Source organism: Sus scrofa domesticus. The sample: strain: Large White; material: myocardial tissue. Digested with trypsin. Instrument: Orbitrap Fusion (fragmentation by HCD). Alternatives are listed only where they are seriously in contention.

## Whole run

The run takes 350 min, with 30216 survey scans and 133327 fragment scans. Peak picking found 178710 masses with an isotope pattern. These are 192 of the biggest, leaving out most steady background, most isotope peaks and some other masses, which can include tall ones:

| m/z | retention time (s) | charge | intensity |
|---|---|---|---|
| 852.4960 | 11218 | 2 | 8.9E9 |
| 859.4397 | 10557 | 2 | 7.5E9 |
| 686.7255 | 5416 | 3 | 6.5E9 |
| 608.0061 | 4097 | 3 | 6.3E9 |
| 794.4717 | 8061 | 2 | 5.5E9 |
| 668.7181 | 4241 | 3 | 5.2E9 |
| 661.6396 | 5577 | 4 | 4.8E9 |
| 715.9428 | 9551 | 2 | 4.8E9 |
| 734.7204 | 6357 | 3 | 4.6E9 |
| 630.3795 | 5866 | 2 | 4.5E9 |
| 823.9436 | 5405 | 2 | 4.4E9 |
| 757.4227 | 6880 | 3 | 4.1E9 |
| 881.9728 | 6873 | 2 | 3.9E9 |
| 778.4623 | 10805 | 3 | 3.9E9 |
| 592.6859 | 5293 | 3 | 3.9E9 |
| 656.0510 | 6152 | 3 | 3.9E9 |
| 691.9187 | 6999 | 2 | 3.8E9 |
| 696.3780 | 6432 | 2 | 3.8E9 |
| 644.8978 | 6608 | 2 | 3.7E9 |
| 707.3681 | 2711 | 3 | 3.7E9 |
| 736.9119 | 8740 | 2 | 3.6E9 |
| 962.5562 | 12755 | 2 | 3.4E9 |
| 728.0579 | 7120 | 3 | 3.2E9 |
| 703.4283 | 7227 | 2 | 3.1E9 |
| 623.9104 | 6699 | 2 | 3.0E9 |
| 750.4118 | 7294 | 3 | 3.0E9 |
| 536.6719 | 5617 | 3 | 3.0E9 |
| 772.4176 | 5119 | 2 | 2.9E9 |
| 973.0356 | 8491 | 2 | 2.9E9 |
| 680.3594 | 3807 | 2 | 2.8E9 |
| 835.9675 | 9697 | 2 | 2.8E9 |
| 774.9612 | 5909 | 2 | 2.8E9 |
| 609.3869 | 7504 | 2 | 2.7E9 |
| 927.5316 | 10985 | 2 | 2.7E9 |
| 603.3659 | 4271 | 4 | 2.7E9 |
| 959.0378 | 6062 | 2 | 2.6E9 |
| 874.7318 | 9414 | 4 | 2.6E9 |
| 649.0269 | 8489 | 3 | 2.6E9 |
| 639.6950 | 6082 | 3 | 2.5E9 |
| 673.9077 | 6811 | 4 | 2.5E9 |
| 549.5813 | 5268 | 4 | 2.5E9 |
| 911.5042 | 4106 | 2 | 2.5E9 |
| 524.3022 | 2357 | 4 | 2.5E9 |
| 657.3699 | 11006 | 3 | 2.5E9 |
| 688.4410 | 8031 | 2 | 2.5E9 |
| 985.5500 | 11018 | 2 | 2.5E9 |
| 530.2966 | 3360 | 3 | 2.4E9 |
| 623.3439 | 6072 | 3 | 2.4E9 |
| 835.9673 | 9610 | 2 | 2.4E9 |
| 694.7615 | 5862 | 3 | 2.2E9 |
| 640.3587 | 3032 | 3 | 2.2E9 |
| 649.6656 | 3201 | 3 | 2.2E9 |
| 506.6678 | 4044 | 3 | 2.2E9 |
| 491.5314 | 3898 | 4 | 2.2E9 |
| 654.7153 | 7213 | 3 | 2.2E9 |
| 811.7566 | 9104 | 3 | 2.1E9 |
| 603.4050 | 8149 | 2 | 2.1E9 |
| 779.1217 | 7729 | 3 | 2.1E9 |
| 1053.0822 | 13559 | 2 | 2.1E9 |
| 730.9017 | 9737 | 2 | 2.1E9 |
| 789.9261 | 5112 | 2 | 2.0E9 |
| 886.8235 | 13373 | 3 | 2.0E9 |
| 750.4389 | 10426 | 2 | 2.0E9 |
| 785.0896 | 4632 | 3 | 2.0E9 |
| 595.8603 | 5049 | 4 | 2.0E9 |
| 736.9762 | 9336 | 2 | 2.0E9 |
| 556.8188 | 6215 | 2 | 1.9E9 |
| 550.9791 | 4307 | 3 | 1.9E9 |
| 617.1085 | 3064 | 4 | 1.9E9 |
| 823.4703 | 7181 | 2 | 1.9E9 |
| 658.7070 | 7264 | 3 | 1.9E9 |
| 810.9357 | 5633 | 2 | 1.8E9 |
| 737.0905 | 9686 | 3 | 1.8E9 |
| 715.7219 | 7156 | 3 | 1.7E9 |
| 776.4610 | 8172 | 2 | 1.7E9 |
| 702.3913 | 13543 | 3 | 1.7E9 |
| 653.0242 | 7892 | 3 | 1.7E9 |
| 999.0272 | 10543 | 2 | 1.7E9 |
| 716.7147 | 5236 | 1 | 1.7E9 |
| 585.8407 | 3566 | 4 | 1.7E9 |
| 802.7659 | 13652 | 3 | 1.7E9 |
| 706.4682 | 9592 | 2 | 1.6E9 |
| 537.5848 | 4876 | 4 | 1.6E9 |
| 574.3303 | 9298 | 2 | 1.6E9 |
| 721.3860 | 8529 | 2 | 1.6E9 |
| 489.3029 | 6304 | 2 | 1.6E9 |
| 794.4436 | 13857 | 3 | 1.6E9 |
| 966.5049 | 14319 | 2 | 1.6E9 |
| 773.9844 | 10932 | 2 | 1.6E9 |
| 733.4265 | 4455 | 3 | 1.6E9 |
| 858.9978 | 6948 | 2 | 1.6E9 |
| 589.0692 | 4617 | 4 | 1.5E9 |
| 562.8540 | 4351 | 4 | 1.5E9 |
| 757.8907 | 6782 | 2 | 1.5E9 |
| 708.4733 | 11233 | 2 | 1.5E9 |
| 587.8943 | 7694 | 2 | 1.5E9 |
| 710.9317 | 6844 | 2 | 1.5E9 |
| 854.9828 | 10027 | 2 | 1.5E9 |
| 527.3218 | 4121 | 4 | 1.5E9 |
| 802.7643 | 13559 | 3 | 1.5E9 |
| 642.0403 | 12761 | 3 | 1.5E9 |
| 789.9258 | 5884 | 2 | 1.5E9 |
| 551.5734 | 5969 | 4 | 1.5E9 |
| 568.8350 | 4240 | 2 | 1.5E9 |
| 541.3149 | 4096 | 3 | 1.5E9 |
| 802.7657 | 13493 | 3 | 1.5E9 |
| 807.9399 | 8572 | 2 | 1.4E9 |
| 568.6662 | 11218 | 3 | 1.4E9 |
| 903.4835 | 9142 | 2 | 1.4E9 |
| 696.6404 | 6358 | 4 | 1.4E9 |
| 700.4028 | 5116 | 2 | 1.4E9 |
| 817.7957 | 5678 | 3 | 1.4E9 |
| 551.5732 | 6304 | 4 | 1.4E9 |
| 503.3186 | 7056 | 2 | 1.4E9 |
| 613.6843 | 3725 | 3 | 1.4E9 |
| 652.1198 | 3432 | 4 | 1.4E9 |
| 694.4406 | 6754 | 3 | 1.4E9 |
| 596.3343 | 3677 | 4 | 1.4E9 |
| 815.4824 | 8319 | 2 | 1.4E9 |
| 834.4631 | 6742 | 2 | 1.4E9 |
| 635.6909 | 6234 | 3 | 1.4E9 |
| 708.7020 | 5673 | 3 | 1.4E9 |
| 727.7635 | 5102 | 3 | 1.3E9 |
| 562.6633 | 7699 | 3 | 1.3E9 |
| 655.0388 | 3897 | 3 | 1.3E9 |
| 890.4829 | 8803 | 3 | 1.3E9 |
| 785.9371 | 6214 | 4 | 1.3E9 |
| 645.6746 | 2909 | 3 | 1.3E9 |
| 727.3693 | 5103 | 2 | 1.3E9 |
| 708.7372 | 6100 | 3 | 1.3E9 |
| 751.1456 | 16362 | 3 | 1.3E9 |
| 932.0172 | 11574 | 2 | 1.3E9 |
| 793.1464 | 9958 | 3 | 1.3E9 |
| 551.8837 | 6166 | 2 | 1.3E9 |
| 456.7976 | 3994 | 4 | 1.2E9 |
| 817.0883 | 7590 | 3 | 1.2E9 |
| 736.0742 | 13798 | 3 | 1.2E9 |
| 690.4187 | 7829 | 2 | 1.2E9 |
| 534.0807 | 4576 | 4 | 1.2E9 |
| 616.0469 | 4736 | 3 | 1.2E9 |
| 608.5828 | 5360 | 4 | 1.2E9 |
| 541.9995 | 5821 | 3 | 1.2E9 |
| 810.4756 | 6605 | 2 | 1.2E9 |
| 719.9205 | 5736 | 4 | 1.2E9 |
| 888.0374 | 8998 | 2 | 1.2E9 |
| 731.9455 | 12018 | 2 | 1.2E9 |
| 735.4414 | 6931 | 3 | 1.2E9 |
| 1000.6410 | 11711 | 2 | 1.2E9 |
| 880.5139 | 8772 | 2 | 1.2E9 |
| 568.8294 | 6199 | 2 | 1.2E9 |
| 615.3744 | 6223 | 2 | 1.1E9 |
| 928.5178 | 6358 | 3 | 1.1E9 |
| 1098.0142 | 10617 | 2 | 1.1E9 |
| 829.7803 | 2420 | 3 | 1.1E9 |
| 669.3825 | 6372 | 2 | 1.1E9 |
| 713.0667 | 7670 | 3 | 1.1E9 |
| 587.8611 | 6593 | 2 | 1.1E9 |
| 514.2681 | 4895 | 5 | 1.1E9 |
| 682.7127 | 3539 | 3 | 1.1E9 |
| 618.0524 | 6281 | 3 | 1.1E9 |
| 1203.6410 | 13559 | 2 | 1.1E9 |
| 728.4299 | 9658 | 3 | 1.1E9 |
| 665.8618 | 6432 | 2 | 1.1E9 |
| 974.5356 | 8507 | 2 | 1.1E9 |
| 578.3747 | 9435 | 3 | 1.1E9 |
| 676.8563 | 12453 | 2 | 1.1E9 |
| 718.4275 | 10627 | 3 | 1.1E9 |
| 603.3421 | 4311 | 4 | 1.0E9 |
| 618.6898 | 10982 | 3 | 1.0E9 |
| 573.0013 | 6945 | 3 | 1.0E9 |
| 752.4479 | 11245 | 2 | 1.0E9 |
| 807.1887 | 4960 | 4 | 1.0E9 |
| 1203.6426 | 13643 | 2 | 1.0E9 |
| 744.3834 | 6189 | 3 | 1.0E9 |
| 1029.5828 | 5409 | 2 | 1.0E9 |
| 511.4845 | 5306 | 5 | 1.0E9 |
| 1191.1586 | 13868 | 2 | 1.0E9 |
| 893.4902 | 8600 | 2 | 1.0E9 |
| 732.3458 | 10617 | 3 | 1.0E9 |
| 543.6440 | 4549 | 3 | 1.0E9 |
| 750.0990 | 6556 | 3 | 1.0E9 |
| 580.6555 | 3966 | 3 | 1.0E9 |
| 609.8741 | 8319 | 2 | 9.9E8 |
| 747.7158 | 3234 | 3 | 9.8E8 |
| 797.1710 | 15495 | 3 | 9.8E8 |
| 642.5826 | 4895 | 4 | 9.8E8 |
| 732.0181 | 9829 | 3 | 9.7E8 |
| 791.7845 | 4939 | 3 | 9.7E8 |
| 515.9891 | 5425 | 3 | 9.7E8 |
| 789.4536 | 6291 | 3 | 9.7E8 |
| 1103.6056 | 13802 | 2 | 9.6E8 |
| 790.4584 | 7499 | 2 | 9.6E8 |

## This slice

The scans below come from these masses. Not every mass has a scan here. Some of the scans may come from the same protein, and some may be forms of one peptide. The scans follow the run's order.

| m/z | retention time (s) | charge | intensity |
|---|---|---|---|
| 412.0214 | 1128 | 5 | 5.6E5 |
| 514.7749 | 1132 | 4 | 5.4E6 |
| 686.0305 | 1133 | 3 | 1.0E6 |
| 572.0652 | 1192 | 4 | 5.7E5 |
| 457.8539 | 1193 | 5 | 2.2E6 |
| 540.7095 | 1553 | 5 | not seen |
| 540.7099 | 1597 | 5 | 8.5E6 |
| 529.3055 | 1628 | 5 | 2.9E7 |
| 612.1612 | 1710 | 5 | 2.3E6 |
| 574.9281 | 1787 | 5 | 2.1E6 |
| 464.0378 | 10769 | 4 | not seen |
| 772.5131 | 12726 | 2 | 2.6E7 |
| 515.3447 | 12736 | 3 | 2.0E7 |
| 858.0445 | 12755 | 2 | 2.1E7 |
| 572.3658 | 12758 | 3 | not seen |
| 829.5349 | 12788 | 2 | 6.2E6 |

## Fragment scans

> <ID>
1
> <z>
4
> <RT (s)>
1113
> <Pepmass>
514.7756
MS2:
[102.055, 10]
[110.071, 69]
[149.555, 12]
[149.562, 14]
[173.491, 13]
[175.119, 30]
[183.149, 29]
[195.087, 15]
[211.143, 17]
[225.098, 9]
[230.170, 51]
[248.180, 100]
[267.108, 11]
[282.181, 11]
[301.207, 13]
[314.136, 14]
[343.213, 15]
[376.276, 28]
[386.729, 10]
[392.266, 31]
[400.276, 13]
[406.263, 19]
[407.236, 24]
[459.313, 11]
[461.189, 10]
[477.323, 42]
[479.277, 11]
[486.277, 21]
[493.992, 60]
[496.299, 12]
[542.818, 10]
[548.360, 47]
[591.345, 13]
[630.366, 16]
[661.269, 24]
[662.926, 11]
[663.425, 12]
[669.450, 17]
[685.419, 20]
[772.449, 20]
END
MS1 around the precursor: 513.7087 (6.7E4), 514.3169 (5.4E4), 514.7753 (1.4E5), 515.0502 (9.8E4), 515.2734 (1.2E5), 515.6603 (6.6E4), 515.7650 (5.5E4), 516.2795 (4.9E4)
Leading candidate: GHHEAELTPLAQSHATK[+229.1629]
P(correct): 99%
Other candidates: none
Peaks accounted for: 102.06 is imm E, 110.07 is imm H, 183.15 is internal-PL-CO, 195.09 is b2, 211.14 is internal-PL, 225.10 is internal-SH, 230.17 is intact tag, 267.11 is internal-HE, 282.18 is internal-PLA, 314.14 is b3-H2O, 343.21 is y4++, 376.28 is y1, 386.73 is y5++, 459.31 is y2-H2O, 461.19 is b4, 477.32 is y2, 486.28 is y7++, 542.82 is y8++, 548.36 is y3, 591.35 is y9++, 661.27 is b6, 685.42 is y4, 772.45 is y5

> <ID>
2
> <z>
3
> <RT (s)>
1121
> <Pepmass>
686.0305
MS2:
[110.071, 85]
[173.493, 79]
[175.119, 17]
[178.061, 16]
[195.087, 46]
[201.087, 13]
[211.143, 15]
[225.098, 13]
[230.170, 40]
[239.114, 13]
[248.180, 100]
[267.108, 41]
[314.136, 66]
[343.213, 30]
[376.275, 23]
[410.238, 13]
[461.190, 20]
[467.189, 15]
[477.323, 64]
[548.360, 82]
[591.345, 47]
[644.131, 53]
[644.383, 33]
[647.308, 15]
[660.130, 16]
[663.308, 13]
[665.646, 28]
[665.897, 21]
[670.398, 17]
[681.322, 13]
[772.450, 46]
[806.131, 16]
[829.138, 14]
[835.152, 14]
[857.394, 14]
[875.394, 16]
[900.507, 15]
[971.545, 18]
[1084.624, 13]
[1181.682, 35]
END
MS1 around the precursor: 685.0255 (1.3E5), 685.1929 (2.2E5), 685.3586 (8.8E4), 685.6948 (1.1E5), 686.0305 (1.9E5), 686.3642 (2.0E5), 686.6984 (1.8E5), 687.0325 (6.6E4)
The same neutral mass as scan 1, at another charge and at about the same time. Recurring here: that scan's b2, b4, y1, y2, y3, y4++, y5 and y9++.
Leading candidate: GHHEAELTPLAQSHATK[+229.1629]
P(correct): 99%
Other candidates: none
Peaks accounted for: 110.07 is imm H, 195.09 is b2, 201.09 is internal-EA, 211.14 is internal-PL, 225.10 is internal-SH, 230.17 is intact tag, 239.11 is internal-HE-CO, 267.11 is internal-HE, 314.14 is b3-H2O, 343.21 is y4++, 376.28 is y1, 410.24 is internal-PLAQ, 461.19 is b4, 467.19 is internal-HEAE, 477.32 is y2, 548.36 is y3, 591.35 is y9++, 772.45 is y5, 857.39 is b8-H2O, 875.39 is b8, 900.51 is y6, 971.55 is y7, 1084.62 is y8, 1181.68 is y9

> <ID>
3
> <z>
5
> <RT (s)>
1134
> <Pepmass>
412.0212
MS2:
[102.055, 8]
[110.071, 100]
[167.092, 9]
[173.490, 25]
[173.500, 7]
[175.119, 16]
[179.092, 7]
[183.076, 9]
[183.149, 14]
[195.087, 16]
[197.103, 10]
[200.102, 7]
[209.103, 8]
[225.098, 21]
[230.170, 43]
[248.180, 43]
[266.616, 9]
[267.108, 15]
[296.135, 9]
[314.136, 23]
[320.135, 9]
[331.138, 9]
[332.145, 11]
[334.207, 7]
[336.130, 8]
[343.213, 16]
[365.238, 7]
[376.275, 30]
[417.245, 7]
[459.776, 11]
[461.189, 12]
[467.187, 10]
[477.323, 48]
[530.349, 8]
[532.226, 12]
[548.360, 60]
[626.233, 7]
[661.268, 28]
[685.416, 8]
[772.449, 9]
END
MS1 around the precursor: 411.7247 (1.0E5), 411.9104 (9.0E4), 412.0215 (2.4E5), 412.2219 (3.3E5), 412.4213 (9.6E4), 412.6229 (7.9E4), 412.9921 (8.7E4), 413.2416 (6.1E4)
The same neutral mass as scan 2, at another charge and at about the same time. The peaks in common include scan 2's b2, b4, y1, y2, y3, y4++ and y5.
Leading candidate: GHHEAELTPLAQSHATK[+229.1629]
P(correct): 99%
Other candidates: none
Peaks accounted for: 102.06 is imm E, 110.07 is imm H, 167.09 is a2, 195.09 is b2, 197.10 is internal-SH-CO, 200.10 is internal-AQ, 209.10 is internal-HA, 225.10 is internal-SH, 230.17 is intact tag, 266.62 is b5++, 267.11 is internal-HE, 296.14 is internal-SHA, 314.14 is b3-H2O, 331.14 is b6++, 332.15 is b3, 334.21 is y4-H2O++, 343.21 is y4++, 376.28 is y1, 461.19 is b4, 467.19 is internal-HEAE, 477.32 is y2, 530.35 is y3-H2O, 532.23 is b5, 548.36 is y3, 661.27 is b6, 685.42 is y4, 772.45 is y5

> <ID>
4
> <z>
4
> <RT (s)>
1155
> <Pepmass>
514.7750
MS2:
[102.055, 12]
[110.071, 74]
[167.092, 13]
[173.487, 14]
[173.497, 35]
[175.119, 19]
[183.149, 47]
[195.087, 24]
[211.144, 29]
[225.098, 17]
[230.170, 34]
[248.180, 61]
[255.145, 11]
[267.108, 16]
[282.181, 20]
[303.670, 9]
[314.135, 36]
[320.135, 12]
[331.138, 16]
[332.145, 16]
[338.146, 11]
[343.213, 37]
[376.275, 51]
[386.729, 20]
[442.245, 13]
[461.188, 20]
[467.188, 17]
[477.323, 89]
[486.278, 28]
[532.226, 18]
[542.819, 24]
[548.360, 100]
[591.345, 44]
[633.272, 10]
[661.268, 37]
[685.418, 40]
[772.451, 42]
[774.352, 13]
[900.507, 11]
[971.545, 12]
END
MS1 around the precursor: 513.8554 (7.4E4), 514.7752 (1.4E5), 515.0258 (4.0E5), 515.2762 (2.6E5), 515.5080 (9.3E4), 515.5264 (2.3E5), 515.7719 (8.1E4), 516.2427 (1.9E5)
The same neutral mass as scan 2, at another charge. Recurring here: scan 2's y1, y2, y3, y4++, y5, y6, y7 and y9++.
Leading candidate: GHHEAELTPLAQSHATK[+229.1629]
P(correct): 99%
Other candidates: none
Peaks accounted for: 102.06 is imm E, 110.07 is imm H, 167.09 is a2, 183.15 is internal-PL-CO, 195.09 is b2, 211.14 is internal-PL, 225.10 is internal-SH, 230.17 is intact tag, 267.11 is internal-HE, 282.18 is internal-PLA, 314.14 is b3-H2O, 320.14 is internal-HEA-H2O, 331.14 is b6++, 332.15 is b3, 338.15 is internal-HEA, 343.21 is y4++, 376.28 is y1, 386.73 is y5++, 442.25 is y6-NH3++, 461.19 is b4, 467.19 is internal-HEAE, 477.32 is y2, 486.28 is y7++, 532.23 is b5, 542.82 is y8++, 548.36 is y3, 591.35 is y9++, 633.27 is a6, 661.27 is b6, 685.42 is y4, 772.45 is y5, 774.35 is b7, 900.51 is y6, 971.55 is y7

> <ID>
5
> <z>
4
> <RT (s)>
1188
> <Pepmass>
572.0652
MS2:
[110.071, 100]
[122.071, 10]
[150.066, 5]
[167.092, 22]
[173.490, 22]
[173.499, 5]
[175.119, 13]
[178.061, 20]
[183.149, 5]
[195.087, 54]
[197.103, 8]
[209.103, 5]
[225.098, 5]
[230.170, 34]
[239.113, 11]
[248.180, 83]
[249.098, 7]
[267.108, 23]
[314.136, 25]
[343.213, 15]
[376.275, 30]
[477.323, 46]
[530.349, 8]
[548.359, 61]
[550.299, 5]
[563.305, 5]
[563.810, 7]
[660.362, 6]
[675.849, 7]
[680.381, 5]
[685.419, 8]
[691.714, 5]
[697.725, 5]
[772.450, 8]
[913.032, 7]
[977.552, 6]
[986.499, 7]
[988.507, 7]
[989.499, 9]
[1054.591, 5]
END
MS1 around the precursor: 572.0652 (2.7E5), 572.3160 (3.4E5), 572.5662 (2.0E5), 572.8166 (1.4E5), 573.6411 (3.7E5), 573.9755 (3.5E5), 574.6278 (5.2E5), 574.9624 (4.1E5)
Against scan 1, this peptide measures about 229.16 Da heavier. Shared peaks include that scan's y1, y2, y3, y4, y4++ and y5.
Leading candidate: [+229.1629]-GHHEAELTPLAQSHATK[+229.1629]
P(correct): 90%
Other candidates: none
Peaks accounted for: 110.07 is imm H, 230.17 is intact tag, 343.21 is y4++, 376.28 is y1, 477.32 is y2, 530.35 is y3-H2O, 548.36 is y3, 685.42 is y4, 772.45 is y5

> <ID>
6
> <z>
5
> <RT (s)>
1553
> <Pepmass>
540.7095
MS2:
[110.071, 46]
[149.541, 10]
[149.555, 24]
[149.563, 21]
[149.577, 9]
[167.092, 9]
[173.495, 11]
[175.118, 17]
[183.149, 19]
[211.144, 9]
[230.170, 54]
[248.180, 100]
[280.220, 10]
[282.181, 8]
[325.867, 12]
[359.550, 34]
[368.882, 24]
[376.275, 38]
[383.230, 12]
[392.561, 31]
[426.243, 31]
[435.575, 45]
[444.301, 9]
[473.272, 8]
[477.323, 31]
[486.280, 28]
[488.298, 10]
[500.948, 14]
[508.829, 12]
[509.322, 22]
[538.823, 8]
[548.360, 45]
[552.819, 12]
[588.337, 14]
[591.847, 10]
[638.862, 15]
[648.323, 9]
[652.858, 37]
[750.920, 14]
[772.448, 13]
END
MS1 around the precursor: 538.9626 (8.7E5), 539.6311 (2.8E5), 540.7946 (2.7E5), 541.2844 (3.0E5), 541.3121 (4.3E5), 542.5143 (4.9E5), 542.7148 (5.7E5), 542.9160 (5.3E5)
Leading candidate: [+229.1629]-K[+229.1629]GHH[+57.0215]EAELTPLAQSHATK[+229.1629]
P(correct): 35%
Other candidates: [+229.1629]-K[+229.1629]GH[+57.0215]HEAELTPLAQSHATK[+229.1629] [35%]; something else [30%]
Peaks accounted for (best match): 110.07 is imm H, 183.15 is internal-PL-CO, 211.14 is internal-PL, 230.17 is intact tag, 282.18 is internal-PLA, 325.87 is b4+++, 368.88 is b5+++, 376.28 is y1, 383.23 is internal-TPLA, 392.56 is b6+++, 435.58 is b7+++, 473.27 is b8+++, 477.32 is y2, 486.28 is y7++, 488.30 is b4++, 548.36 is y3, 552.82 is b5++, 588.34 is b6++, 652.86 is b7++, 750.92 is b9-H2O++, 772.45 is y5

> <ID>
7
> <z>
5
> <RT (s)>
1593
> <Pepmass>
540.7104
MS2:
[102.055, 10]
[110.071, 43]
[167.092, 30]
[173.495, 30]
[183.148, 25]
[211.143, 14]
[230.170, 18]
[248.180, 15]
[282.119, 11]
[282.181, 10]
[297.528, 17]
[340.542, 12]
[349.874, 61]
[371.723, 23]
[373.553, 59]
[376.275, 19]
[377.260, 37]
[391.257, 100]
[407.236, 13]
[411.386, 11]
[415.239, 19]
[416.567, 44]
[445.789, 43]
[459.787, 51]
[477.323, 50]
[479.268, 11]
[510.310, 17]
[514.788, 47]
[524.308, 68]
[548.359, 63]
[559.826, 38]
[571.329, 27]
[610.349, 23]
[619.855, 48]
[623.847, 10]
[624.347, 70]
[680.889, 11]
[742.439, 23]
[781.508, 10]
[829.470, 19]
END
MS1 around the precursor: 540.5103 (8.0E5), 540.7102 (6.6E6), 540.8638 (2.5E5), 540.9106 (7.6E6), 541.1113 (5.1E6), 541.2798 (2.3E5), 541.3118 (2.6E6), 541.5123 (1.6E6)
Compared with scan 5, the neutral mass is about 414.28 Da heavier. Shared peaks include that scan's y1, y2 and y3.
Leading candidate: [+229.1629]-K[+229.1629]GHHEAELTPLAQSH[+57.0215]ATK[+229.1629]
P(correct): 90%
Other candidates: none
Peaks accounted for: 102.06 is imm E, 110.07 is imm H, 183.15 is internal-PL-CO, 211.14 is internal-PL, 230.17 is intact tag, 282.12 is internal-SH[+57.0215], 282.18 is internal-PLA, 349.87 is b5+++, 371.72 is y4++, 373.55 is b6+++, 376.28 is y1, 391.26 is b3++, 415.24 is y5++, 416.57 is b7+++, 459.79 is b4++, 477.32 is y2, 479.27 is y6++, 514.79 is y7++, 524.31 is b5++, 548.36 is y3, 559.83 is b6++, 571.33 is y8++, 619.86 is y9++, 624.35 is b7++, 680.89 is b8++, 742.44 is y4, 781.51 is b3, 829.47 is y5

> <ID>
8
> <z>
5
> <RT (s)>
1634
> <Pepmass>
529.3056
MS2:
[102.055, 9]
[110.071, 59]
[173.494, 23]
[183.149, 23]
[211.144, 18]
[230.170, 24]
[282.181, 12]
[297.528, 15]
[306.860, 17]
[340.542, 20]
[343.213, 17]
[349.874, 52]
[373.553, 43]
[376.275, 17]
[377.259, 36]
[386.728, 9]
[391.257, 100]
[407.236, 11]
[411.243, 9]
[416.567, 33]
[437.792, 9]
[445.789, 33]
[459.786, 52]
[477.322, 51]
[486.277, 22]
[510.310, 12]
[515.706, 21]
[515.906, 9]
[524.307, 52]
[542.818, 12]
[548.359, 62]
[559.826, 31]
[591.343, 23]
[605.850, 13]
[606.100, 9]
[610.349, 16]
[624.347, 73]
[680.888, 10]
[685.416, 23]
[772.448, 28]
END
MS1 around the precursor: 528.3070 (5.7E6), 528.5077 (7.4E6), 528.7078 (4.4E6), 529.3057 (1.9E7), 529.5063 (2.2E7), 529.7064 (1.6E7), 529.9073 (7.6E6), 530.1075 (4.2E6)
Relative to scan 7, this peptide measures about 57.02 Da lighter. The peaks in common include scan 7's b6++, b6+++, b7++, b7+++, b8++, y1, y2 and y3. Shifted by that mass, divided by the ion's charge: scan 7's y4 to 685.42, y4++ to 343.21, y5 to 772.45, y5++ to 386.73, y7++ to 486.28.
Leading candidate: [+229.1629]-K[+229.1629]GHHEAELTPLAQSHATK[+229.1629]
P(correct): 99%
Other candidates: none
Peaks accounted for: 102.06 is imm E, 110.07 is imm H, 183.15 is internal-PL-CO, 211.14 is internal-PL, 230.17 is intact tag, 282.18 is internal-PLA, 306.86 is b4+++, 343.21 is y4++, 349.87 is b5+++, 373.55 is b6+++, 376.28 is y1, 386.73 is y5++, 391.26 is b3++, 416.57 is b7+++, 459.79 is b4++, 477.32 is y2, 486.28 is y7++, 524.31 is b5++, 542.82 is y8++, 548.36 is y3, 559.83 is b6++, 591.34 is y9++, 624.35 is b7++, 680.89 is b8++, 685.42 is y4, 772.45 is y5

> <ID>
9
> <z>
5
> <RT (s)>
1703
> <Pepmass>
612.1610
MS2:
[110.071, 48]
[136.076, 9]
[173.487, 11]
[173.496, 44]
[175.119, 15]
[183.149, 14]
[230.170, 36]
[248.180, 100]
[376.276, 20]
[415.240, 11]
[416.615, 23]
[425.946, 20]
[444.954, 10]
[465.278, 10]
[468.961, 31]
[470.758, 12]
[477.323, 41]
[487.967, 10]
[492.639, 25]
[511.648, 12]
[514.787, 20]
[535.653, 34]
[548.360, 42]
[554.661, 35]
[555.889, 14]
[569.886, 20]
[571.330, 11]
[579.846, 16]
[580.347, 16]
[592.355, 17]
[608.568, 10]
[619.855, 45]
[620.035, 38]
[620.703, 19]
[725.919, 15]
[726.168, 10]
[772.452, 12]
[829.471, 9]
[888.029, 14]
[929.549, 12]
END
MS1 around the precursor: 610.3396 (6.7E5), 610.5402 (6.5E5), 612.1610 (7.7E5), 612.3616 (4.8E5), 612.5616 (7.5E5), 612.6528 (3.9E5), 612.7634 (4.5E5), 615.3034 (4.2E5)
Against scan 7, this peptide measures about 357.25 Da heavier. Shared peaks include that scan's y1, y2, y3, y5, y5++, y7++, y8++ and y9++. Shifted by that mass, divided by the ion's charge: scan 7's b3++ to 569.89 (b4++ here), b5+++ to 468.96 (b6+++ here), b6+++ to 492.64 (b7+++ here), b7+++ to 535.65 (b8+++ here).
Leading candidate: [+229.1629]-K[+229.1629]K[+229.1629]GHHEAELTPLAQSH[+57.0215]ATK[+229.1629]
P(correct): 85%
Other candidates: something else [15%]
Peaks accounted for: 110.07 is imm H, 230.17 is intact tag, 376.28 is y1, 415.24 is y5++, 425.95 is b5+++, 468.96 is b6+++, 470.76 is y6-NH3++, 477.32 is y2, 492.64 is b7+++, 514.79 is y7++, 535.65 is b8+++, 548.36 is y3, 569.89 is b4++, 571.33 is y8++, 619.86 is y9++, 772.45 is b15+++, 829.47 is y5

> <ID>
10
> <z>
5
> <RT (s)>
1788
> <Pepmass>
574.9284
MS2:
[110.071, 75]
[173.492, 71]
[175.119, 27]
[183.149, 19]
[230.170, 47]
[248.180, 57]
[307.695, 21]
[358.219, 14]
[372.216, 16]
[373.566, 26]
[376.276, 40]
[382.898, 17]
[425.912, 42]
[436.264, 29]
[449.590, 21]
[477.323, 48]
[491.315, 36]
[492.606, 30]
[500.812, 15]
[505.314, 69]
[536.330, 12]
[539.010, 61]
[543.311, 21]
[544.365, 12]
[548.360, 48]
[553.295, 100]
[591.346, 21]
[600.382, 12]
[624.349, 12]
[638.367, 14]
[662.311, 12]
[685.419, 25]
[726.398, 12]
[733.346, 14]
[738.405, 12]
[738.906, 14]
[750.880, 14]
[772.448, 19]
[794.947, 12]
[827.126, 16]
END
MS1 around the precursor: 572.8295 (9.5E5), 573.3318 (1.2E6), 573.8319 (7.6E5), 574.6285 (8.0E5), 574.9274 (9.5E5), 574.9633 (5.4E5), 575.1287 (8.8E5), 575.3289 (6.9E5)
Compared with scan 9, the neutral mass is about 186.16 Da lighter. The peaks in common include that scan's y1, y2 and y3.
Leading candidate: [+229.1629]-K[+100.0160]K[+229.1629]GHHEAELTPLAQSHATK[+229.1629]
P(correct): 90%
Other candidates: none
Peaks accounted for: 110.07 is imm H, 230.17 is intact tag, 376.28 is y1, 382.90 is b5+++, 425.91 is b6+++, 449.59 is b7+++, 477.32 is y2, 492.61 is b8+++, 505.31 is b4++, 548.36 is y3, 591.35 is y9++, 638.37 is b6++, 685.42 is y4, 738.41 is b8++, 738.91 is b8++ M+1, 772.45 is y5, 794.95 is b9++

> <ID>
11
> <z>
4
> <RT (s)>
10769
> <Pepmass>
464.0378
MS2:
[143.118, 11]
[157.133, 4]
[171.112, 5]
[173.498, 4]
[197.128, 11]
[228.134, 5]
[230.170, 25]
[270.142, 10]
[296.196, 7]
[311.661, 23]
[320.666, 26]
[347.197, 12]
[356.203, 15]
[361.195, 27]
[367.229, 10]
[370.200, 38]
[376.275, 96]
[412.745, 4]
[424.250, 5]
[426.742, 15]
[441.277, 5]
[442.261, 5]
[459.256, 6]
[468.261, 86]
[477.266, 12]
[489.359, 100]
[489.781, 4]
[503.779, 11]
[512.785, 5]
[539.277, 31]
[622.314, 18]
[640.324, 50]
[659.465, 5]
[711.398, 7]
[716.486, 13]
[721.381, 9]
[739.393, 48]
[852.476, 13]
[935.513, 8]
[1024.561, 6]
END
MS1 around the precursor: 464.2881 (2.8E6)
Leading candidate: [+229.1629]-HGN[+0.9840]TVLTALGGILK[+229.1629]
P(correct): 99%
Other candidates: none
Peaks accounted for: 143.12 is internal-LG-CO, 171.11 is internal-LG, 228.13 is internal-LGG, 230.17 is intact tag, 270.14 is b3++, 311.66 is b4-H2O++, 320.67 is b4++, 361.20 is b5-H2O++, 367.23 is b1, 370.20 is b5++, 376.28 is y1, 424.25 is b2, 426.74 is b6++, 468.26 is b7-H2O++, 477.27 is b7++, 489.36 is y2, 503.78 is b8-H2O++, 512.79 is b8++, 539.28 is b3, 622.31 is b4-H2O, 640.32 is b4, 659.47 is y4, 711.40 is a5, 716.49 is y5, 721.38 is b5-H2O, 739.39 is b5, 852.48 is b6, 935.51 is b7-H2O, 1024.56 is b8

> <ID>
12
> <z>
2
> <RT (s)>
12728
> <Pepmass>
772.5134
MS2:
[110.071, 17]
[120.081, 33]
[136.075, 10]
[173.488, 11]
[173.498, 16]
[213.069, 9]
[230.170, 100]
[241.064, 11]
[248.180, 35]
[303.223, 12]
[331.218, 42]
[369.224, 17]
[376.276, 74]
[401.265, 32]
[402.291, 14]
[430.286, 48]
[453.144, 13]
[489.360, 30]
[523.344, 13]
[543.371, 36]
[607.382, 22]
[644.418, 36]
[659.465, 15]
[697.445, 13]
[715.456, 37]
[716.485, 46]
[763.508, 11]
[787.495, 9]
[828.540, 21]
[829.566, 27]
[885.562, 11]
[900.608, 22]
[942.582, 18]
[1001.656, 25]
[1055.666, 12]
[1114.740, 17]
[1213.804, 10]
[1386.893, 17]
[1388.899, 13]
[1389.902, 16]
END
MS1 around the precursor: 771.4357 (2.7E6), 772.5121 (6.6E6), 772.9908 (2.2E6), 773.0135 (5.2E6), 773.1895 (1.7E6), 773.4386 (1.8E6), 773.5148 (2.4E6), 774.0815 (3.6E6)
Against scan 11, the neutral mass is about 309.11 Da lighter. Shared peaks include scan 11's y1, y2, y4 and y5. Shifted by that mass: scan 11's b4 to 331.22 (b1 here), b5 to 430.29 (b2 here), b6 to 543.37 (b3 here), b8 to 715.46 (b5 here).
Leading candidate: [+229.1629]-TVLTALGGILK[+229.1629]
P(correct): 99%
Other candidates: none
Peaks accounted for: 230.17 is intact tag, 303.22 is a1, 331.22 is b1, 376.28 is y1, 402.29 is a2, 430.29 is b2, 489.36 is y2, 543.37 is b3, 644.42 is b4, 659.47 is y4, 697.45 is b5-H2O, 715.46 is b5, 716.49 is y5, 763.51 is parent-H2O++, 828.54 is b6, 829.57 is y6, 885.56 is b7, 900.61 is y7, 942.58 is b8, 1001.66 is y8, 1055.67 is b9, 1114.74 is y9, 1213.80 is y10

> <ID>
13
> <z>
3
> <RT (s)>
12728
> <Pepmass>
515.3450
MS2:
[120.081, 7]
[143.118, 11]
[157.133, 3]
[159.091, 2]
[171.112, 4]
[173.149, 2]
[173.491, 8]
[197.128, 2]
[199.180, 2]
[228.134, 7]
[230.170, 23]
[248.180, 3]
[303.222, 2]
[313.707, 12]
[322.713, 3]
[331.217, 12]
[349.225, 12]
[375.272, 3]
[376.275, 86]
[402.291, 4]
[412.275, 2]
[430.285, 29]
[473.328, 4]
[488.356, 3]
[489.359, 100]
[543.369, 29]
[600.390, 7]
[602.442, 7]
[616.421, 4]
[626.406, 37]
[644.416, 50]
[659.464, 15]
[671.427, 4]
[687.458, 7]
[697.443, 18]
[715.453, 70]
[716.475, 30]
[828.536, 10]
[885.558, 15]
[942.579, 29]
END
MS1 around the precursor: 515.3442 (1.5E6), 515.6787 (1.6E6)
Same neutral mass as scan 12, at another charge and at about the same time. Shared peaks include that scan's b4, b5, b6, b7, b8, y1, y2 and y4.
Leading candidate: [+229.1629]-TVLTALGGILK[+229.1629]
P(correct): 99%
Other candidates: none
Peaks accounted for: 143.12 is internal-LG-CO, 171.11 is internal-LG, 228.13 is internal-LGG, 230.17 is intact tag, 303.22 is a1, 331.22 is b1, 376.28 is y1, 402.29 is a2, 412.28 is b2-H2O, 430.29 is b2, 489.36 is y2, 543.37 is b3, 602.44 is y3, 616.42 is a4, 626.41 is b4-H2O, 644.42 is b4, 659.46 is y4, 687.46 is a5, 697.44 is b5-H2O, 715.45 is b5, 828.54 is b6, 885.56 is b7, 942.58 is b8

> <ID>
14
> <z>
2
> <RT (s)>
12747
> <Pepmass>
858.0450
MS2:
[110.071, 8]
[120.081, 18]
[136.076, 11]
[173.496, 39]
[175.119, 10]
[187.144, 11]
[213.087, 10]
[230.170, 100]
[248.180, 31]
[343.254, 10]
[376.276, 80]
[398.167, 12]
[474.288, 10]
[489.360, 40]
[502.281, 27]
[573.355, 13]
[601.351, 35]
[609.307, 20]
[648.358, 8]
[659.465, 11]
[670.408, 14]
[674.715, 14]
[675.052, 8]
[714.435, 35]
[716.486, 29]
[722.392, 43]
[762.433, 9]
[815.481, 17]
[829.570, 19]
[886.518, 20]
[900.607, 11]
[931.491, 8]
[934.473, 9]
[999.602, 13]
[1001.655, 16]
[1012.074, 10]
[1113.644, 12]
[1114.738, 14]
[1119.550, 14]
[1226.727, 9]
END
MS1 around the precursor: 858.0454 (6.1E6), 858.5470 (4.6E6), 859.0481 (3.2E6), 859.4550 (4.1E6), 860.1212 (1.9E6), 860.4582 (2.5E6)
Against scan 13, this peptide measures about 171.06 Da heavier. Shared peaks include that scan's y1, y2 and y4. Shifted by that mass: that scan's b1 to 502.28 (b3 here), b2 to 601.35 (b4 here), b3 to 714.44 (b5 here), b4 to 815.48 (b6 here), b5 to 886.52 (b7 here).
Leading candidate: [+229.1629]-GNTVLTALGGILK[+229.1629]
P(correct): 99%
Other candidates: none
Peaks accounted for: 230.17 is intact tag, 376.28 is y1, 474.29 is a3, 489.36 is y2, 502.28 is b3, 573.36 is a4, 601.35 is b4, 659.47 is y4, 714.44 is b5, 716.49 is y5, 815.48 is b6, 829.57 is y6, 886.52 is b7, 900.61 is y7, 999.60 is b8, 1001.66 is y8, 1113.64 is b10, 1114.74 is y9, 1226.73 is b11

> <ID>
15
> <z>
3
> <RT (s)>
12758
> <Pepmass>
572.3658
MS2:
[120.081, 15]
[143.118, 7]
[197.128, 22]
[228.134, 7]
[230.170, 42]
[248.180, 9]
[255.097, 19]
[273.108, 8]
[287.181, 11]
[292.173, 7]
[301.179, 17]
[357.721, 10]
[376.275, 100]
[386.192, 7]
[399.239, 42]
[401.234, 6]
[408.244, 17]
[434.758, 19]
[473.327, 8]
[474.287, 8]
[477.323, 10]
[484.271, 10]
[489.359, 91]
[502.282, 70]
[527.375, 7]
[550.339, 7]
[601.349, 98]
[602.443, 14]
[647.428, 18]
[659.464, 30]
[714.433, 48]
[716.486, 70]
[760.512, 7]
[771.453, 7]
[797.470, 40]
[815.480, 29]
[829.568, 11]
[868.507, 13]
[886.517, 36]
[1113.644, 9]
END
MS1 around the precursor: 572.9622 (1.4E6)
Same neutral mass as scan 14, in a different charge state and at about the same time. The peaks in common include scan 14's b6, b7, b10, y1, y2, y4, y5 and y6.
Leading candidate: [+229.1629]-GNTVLTALGGILK[+229.1629]
P(correct): 99%
Other candidates: none
Peaks accounted for: 228.13 is internal-LGG, 230.17 is intact tag, 376.28 is y1, 401.23 is b2, 474.29 is a3, 484.27 is b3-H2O, 489.36 is y2, 502.28 is b3, 601.35 is b4, 602.44 is y3, 659.46 is y4, 714.43 is b5, 716.49 is y5, 797.47 is b6-H2O, 815.48 is b6, 829.57 is y6, 868.51 is b7-H2O, 886.52 is b7, 1113.64 is b10

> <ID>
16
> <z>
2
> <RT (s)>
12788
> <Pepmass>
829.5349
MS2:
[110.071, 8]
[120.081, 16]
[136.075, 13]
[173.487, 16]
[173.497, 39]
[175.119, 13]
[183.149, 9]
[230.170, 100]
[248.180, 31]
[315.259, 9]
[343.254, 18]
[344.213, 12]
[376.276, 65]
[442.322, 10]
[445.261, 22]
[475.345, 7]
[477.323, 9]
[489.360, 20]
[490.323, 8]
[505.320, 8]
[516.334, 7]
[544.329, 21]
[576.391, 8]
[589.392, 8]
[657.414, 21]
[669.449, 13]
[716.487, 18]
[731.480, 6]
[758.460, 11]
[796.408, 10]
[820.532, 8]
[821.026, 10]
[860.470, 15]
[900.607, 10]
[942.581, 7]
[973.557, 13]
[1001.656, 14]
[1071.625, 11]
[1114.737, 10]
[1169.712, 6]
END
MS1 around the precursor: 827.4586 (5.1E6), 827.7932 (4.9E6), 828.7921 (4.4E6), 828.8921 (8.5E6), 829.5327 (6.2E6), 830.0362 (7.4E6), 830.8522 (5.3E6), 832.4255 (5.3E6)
Against scan 14, the neutral mass is about 57.02 Da lighter. Shared peaks include that scan's y1, y2, y5, y7, y8 and y9. Moved by the same mass: that scan's b3 to 445.26 (b2 here), b4 to 544.33 (b3 here), b5 to 657.41 (b4 here), b6 to 758.46 (b5 here), b8 to 942.58 (b7 here).
Leading candidate: [+229.1629]-NTVLTALGGILK[+229.1629]
P(correct): 99%
Other candidates: none
Peaks accounted for: 230.17 is intact tag, 344.21 is b1, 376.28 is y1, 445.26 is b2, 489.36 is y2, 516.33 is a3, 544.33 is b3, 657.41 is b4, 716.49 is y5, 758.46 is b5, 820.53 is parent-H2O++, 821.03 is parent-NH3++, 900.61 is y7, 942.58 is b7, 1001.66 is y8, 1114.74 is y9, 1169.71 is b10

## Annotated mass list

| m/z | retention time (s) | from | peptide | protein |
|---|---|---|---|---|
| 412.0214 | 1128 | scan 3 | GHHEAELTPLAQSHATK[+229.1629] | MB |
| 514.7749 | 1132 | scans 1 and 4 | GHHEAELTPLAQSHATK[+229.1629] | MB |
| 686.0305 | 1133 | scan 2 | GHHEAELTPLAQSHATK[+229.1629] | MB |
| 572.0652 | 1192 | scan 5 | [+229.1629]-GHHEAELTPLAQSHATK[+229.1629] | MB |
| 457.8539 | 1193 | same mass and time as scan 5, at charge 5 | [+229.1629]-GHHEAELTPLAQSHATK[+229.1629] | MB |
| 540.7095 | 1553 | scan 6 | [+229.1629]-K[+229.1629]GHH[+57.0215]EAELTPLAQSHATK[+229.1629] (only a guess) | MB, if the peptide is right |
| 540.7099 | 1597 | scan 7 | [+229.1629]-K[+229.1629]GHHEAELTPLAQSH[+57.0215]ATK[+229.1629] | MB |
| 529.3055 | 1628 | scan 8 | [+229.1629]-K[+229.1629]GHHEAELTPLAQSHATK[+229.1629] | MB |
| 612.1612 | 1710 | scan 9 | [+229.1629]-K[+229.1629]K[+229.1629]GHHEAELTPLAQSH[+57.0215]ATK[+229.1629] | MB |
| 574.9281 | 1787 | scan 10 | [+229.1629]-K[+100.0160]K[+229.1629]GHHEAELTPLAQSHATK[+229.1629] | MB |
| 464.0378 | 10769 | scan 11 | [+229.1629]-HGN[+0.9840]TVLTALGGILK[+229.1629] | MB |
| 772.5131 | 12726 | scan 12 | [+229.1629]-TVLTALGGILK[+229.1629] | MB |
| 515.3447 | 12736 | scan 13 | [+229.1629]-TVLTALGGILK[+229.1629] | MB |
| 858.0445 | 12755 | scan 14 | [+229.1629]-GNTVLTALGGILK[+229.1629] | MB |
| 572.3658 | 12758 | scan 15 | [+229.1629]-GNTVLTALGGILK[+229.1629] | MB |
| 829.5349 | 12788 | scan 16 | [+229.1629]-NTVLTALGGILK[+229.1629] | MB |

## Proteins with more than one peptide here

- Scans 1, 2, 3, 4, 5, 7, 8, 9, 10, 11, 12, 13, 14, 15 and 16: 7 peptides of Myoglobin (MB, P02189). These scans cover residues 65-97 of its 154 residues. Scan 6 may belong here too.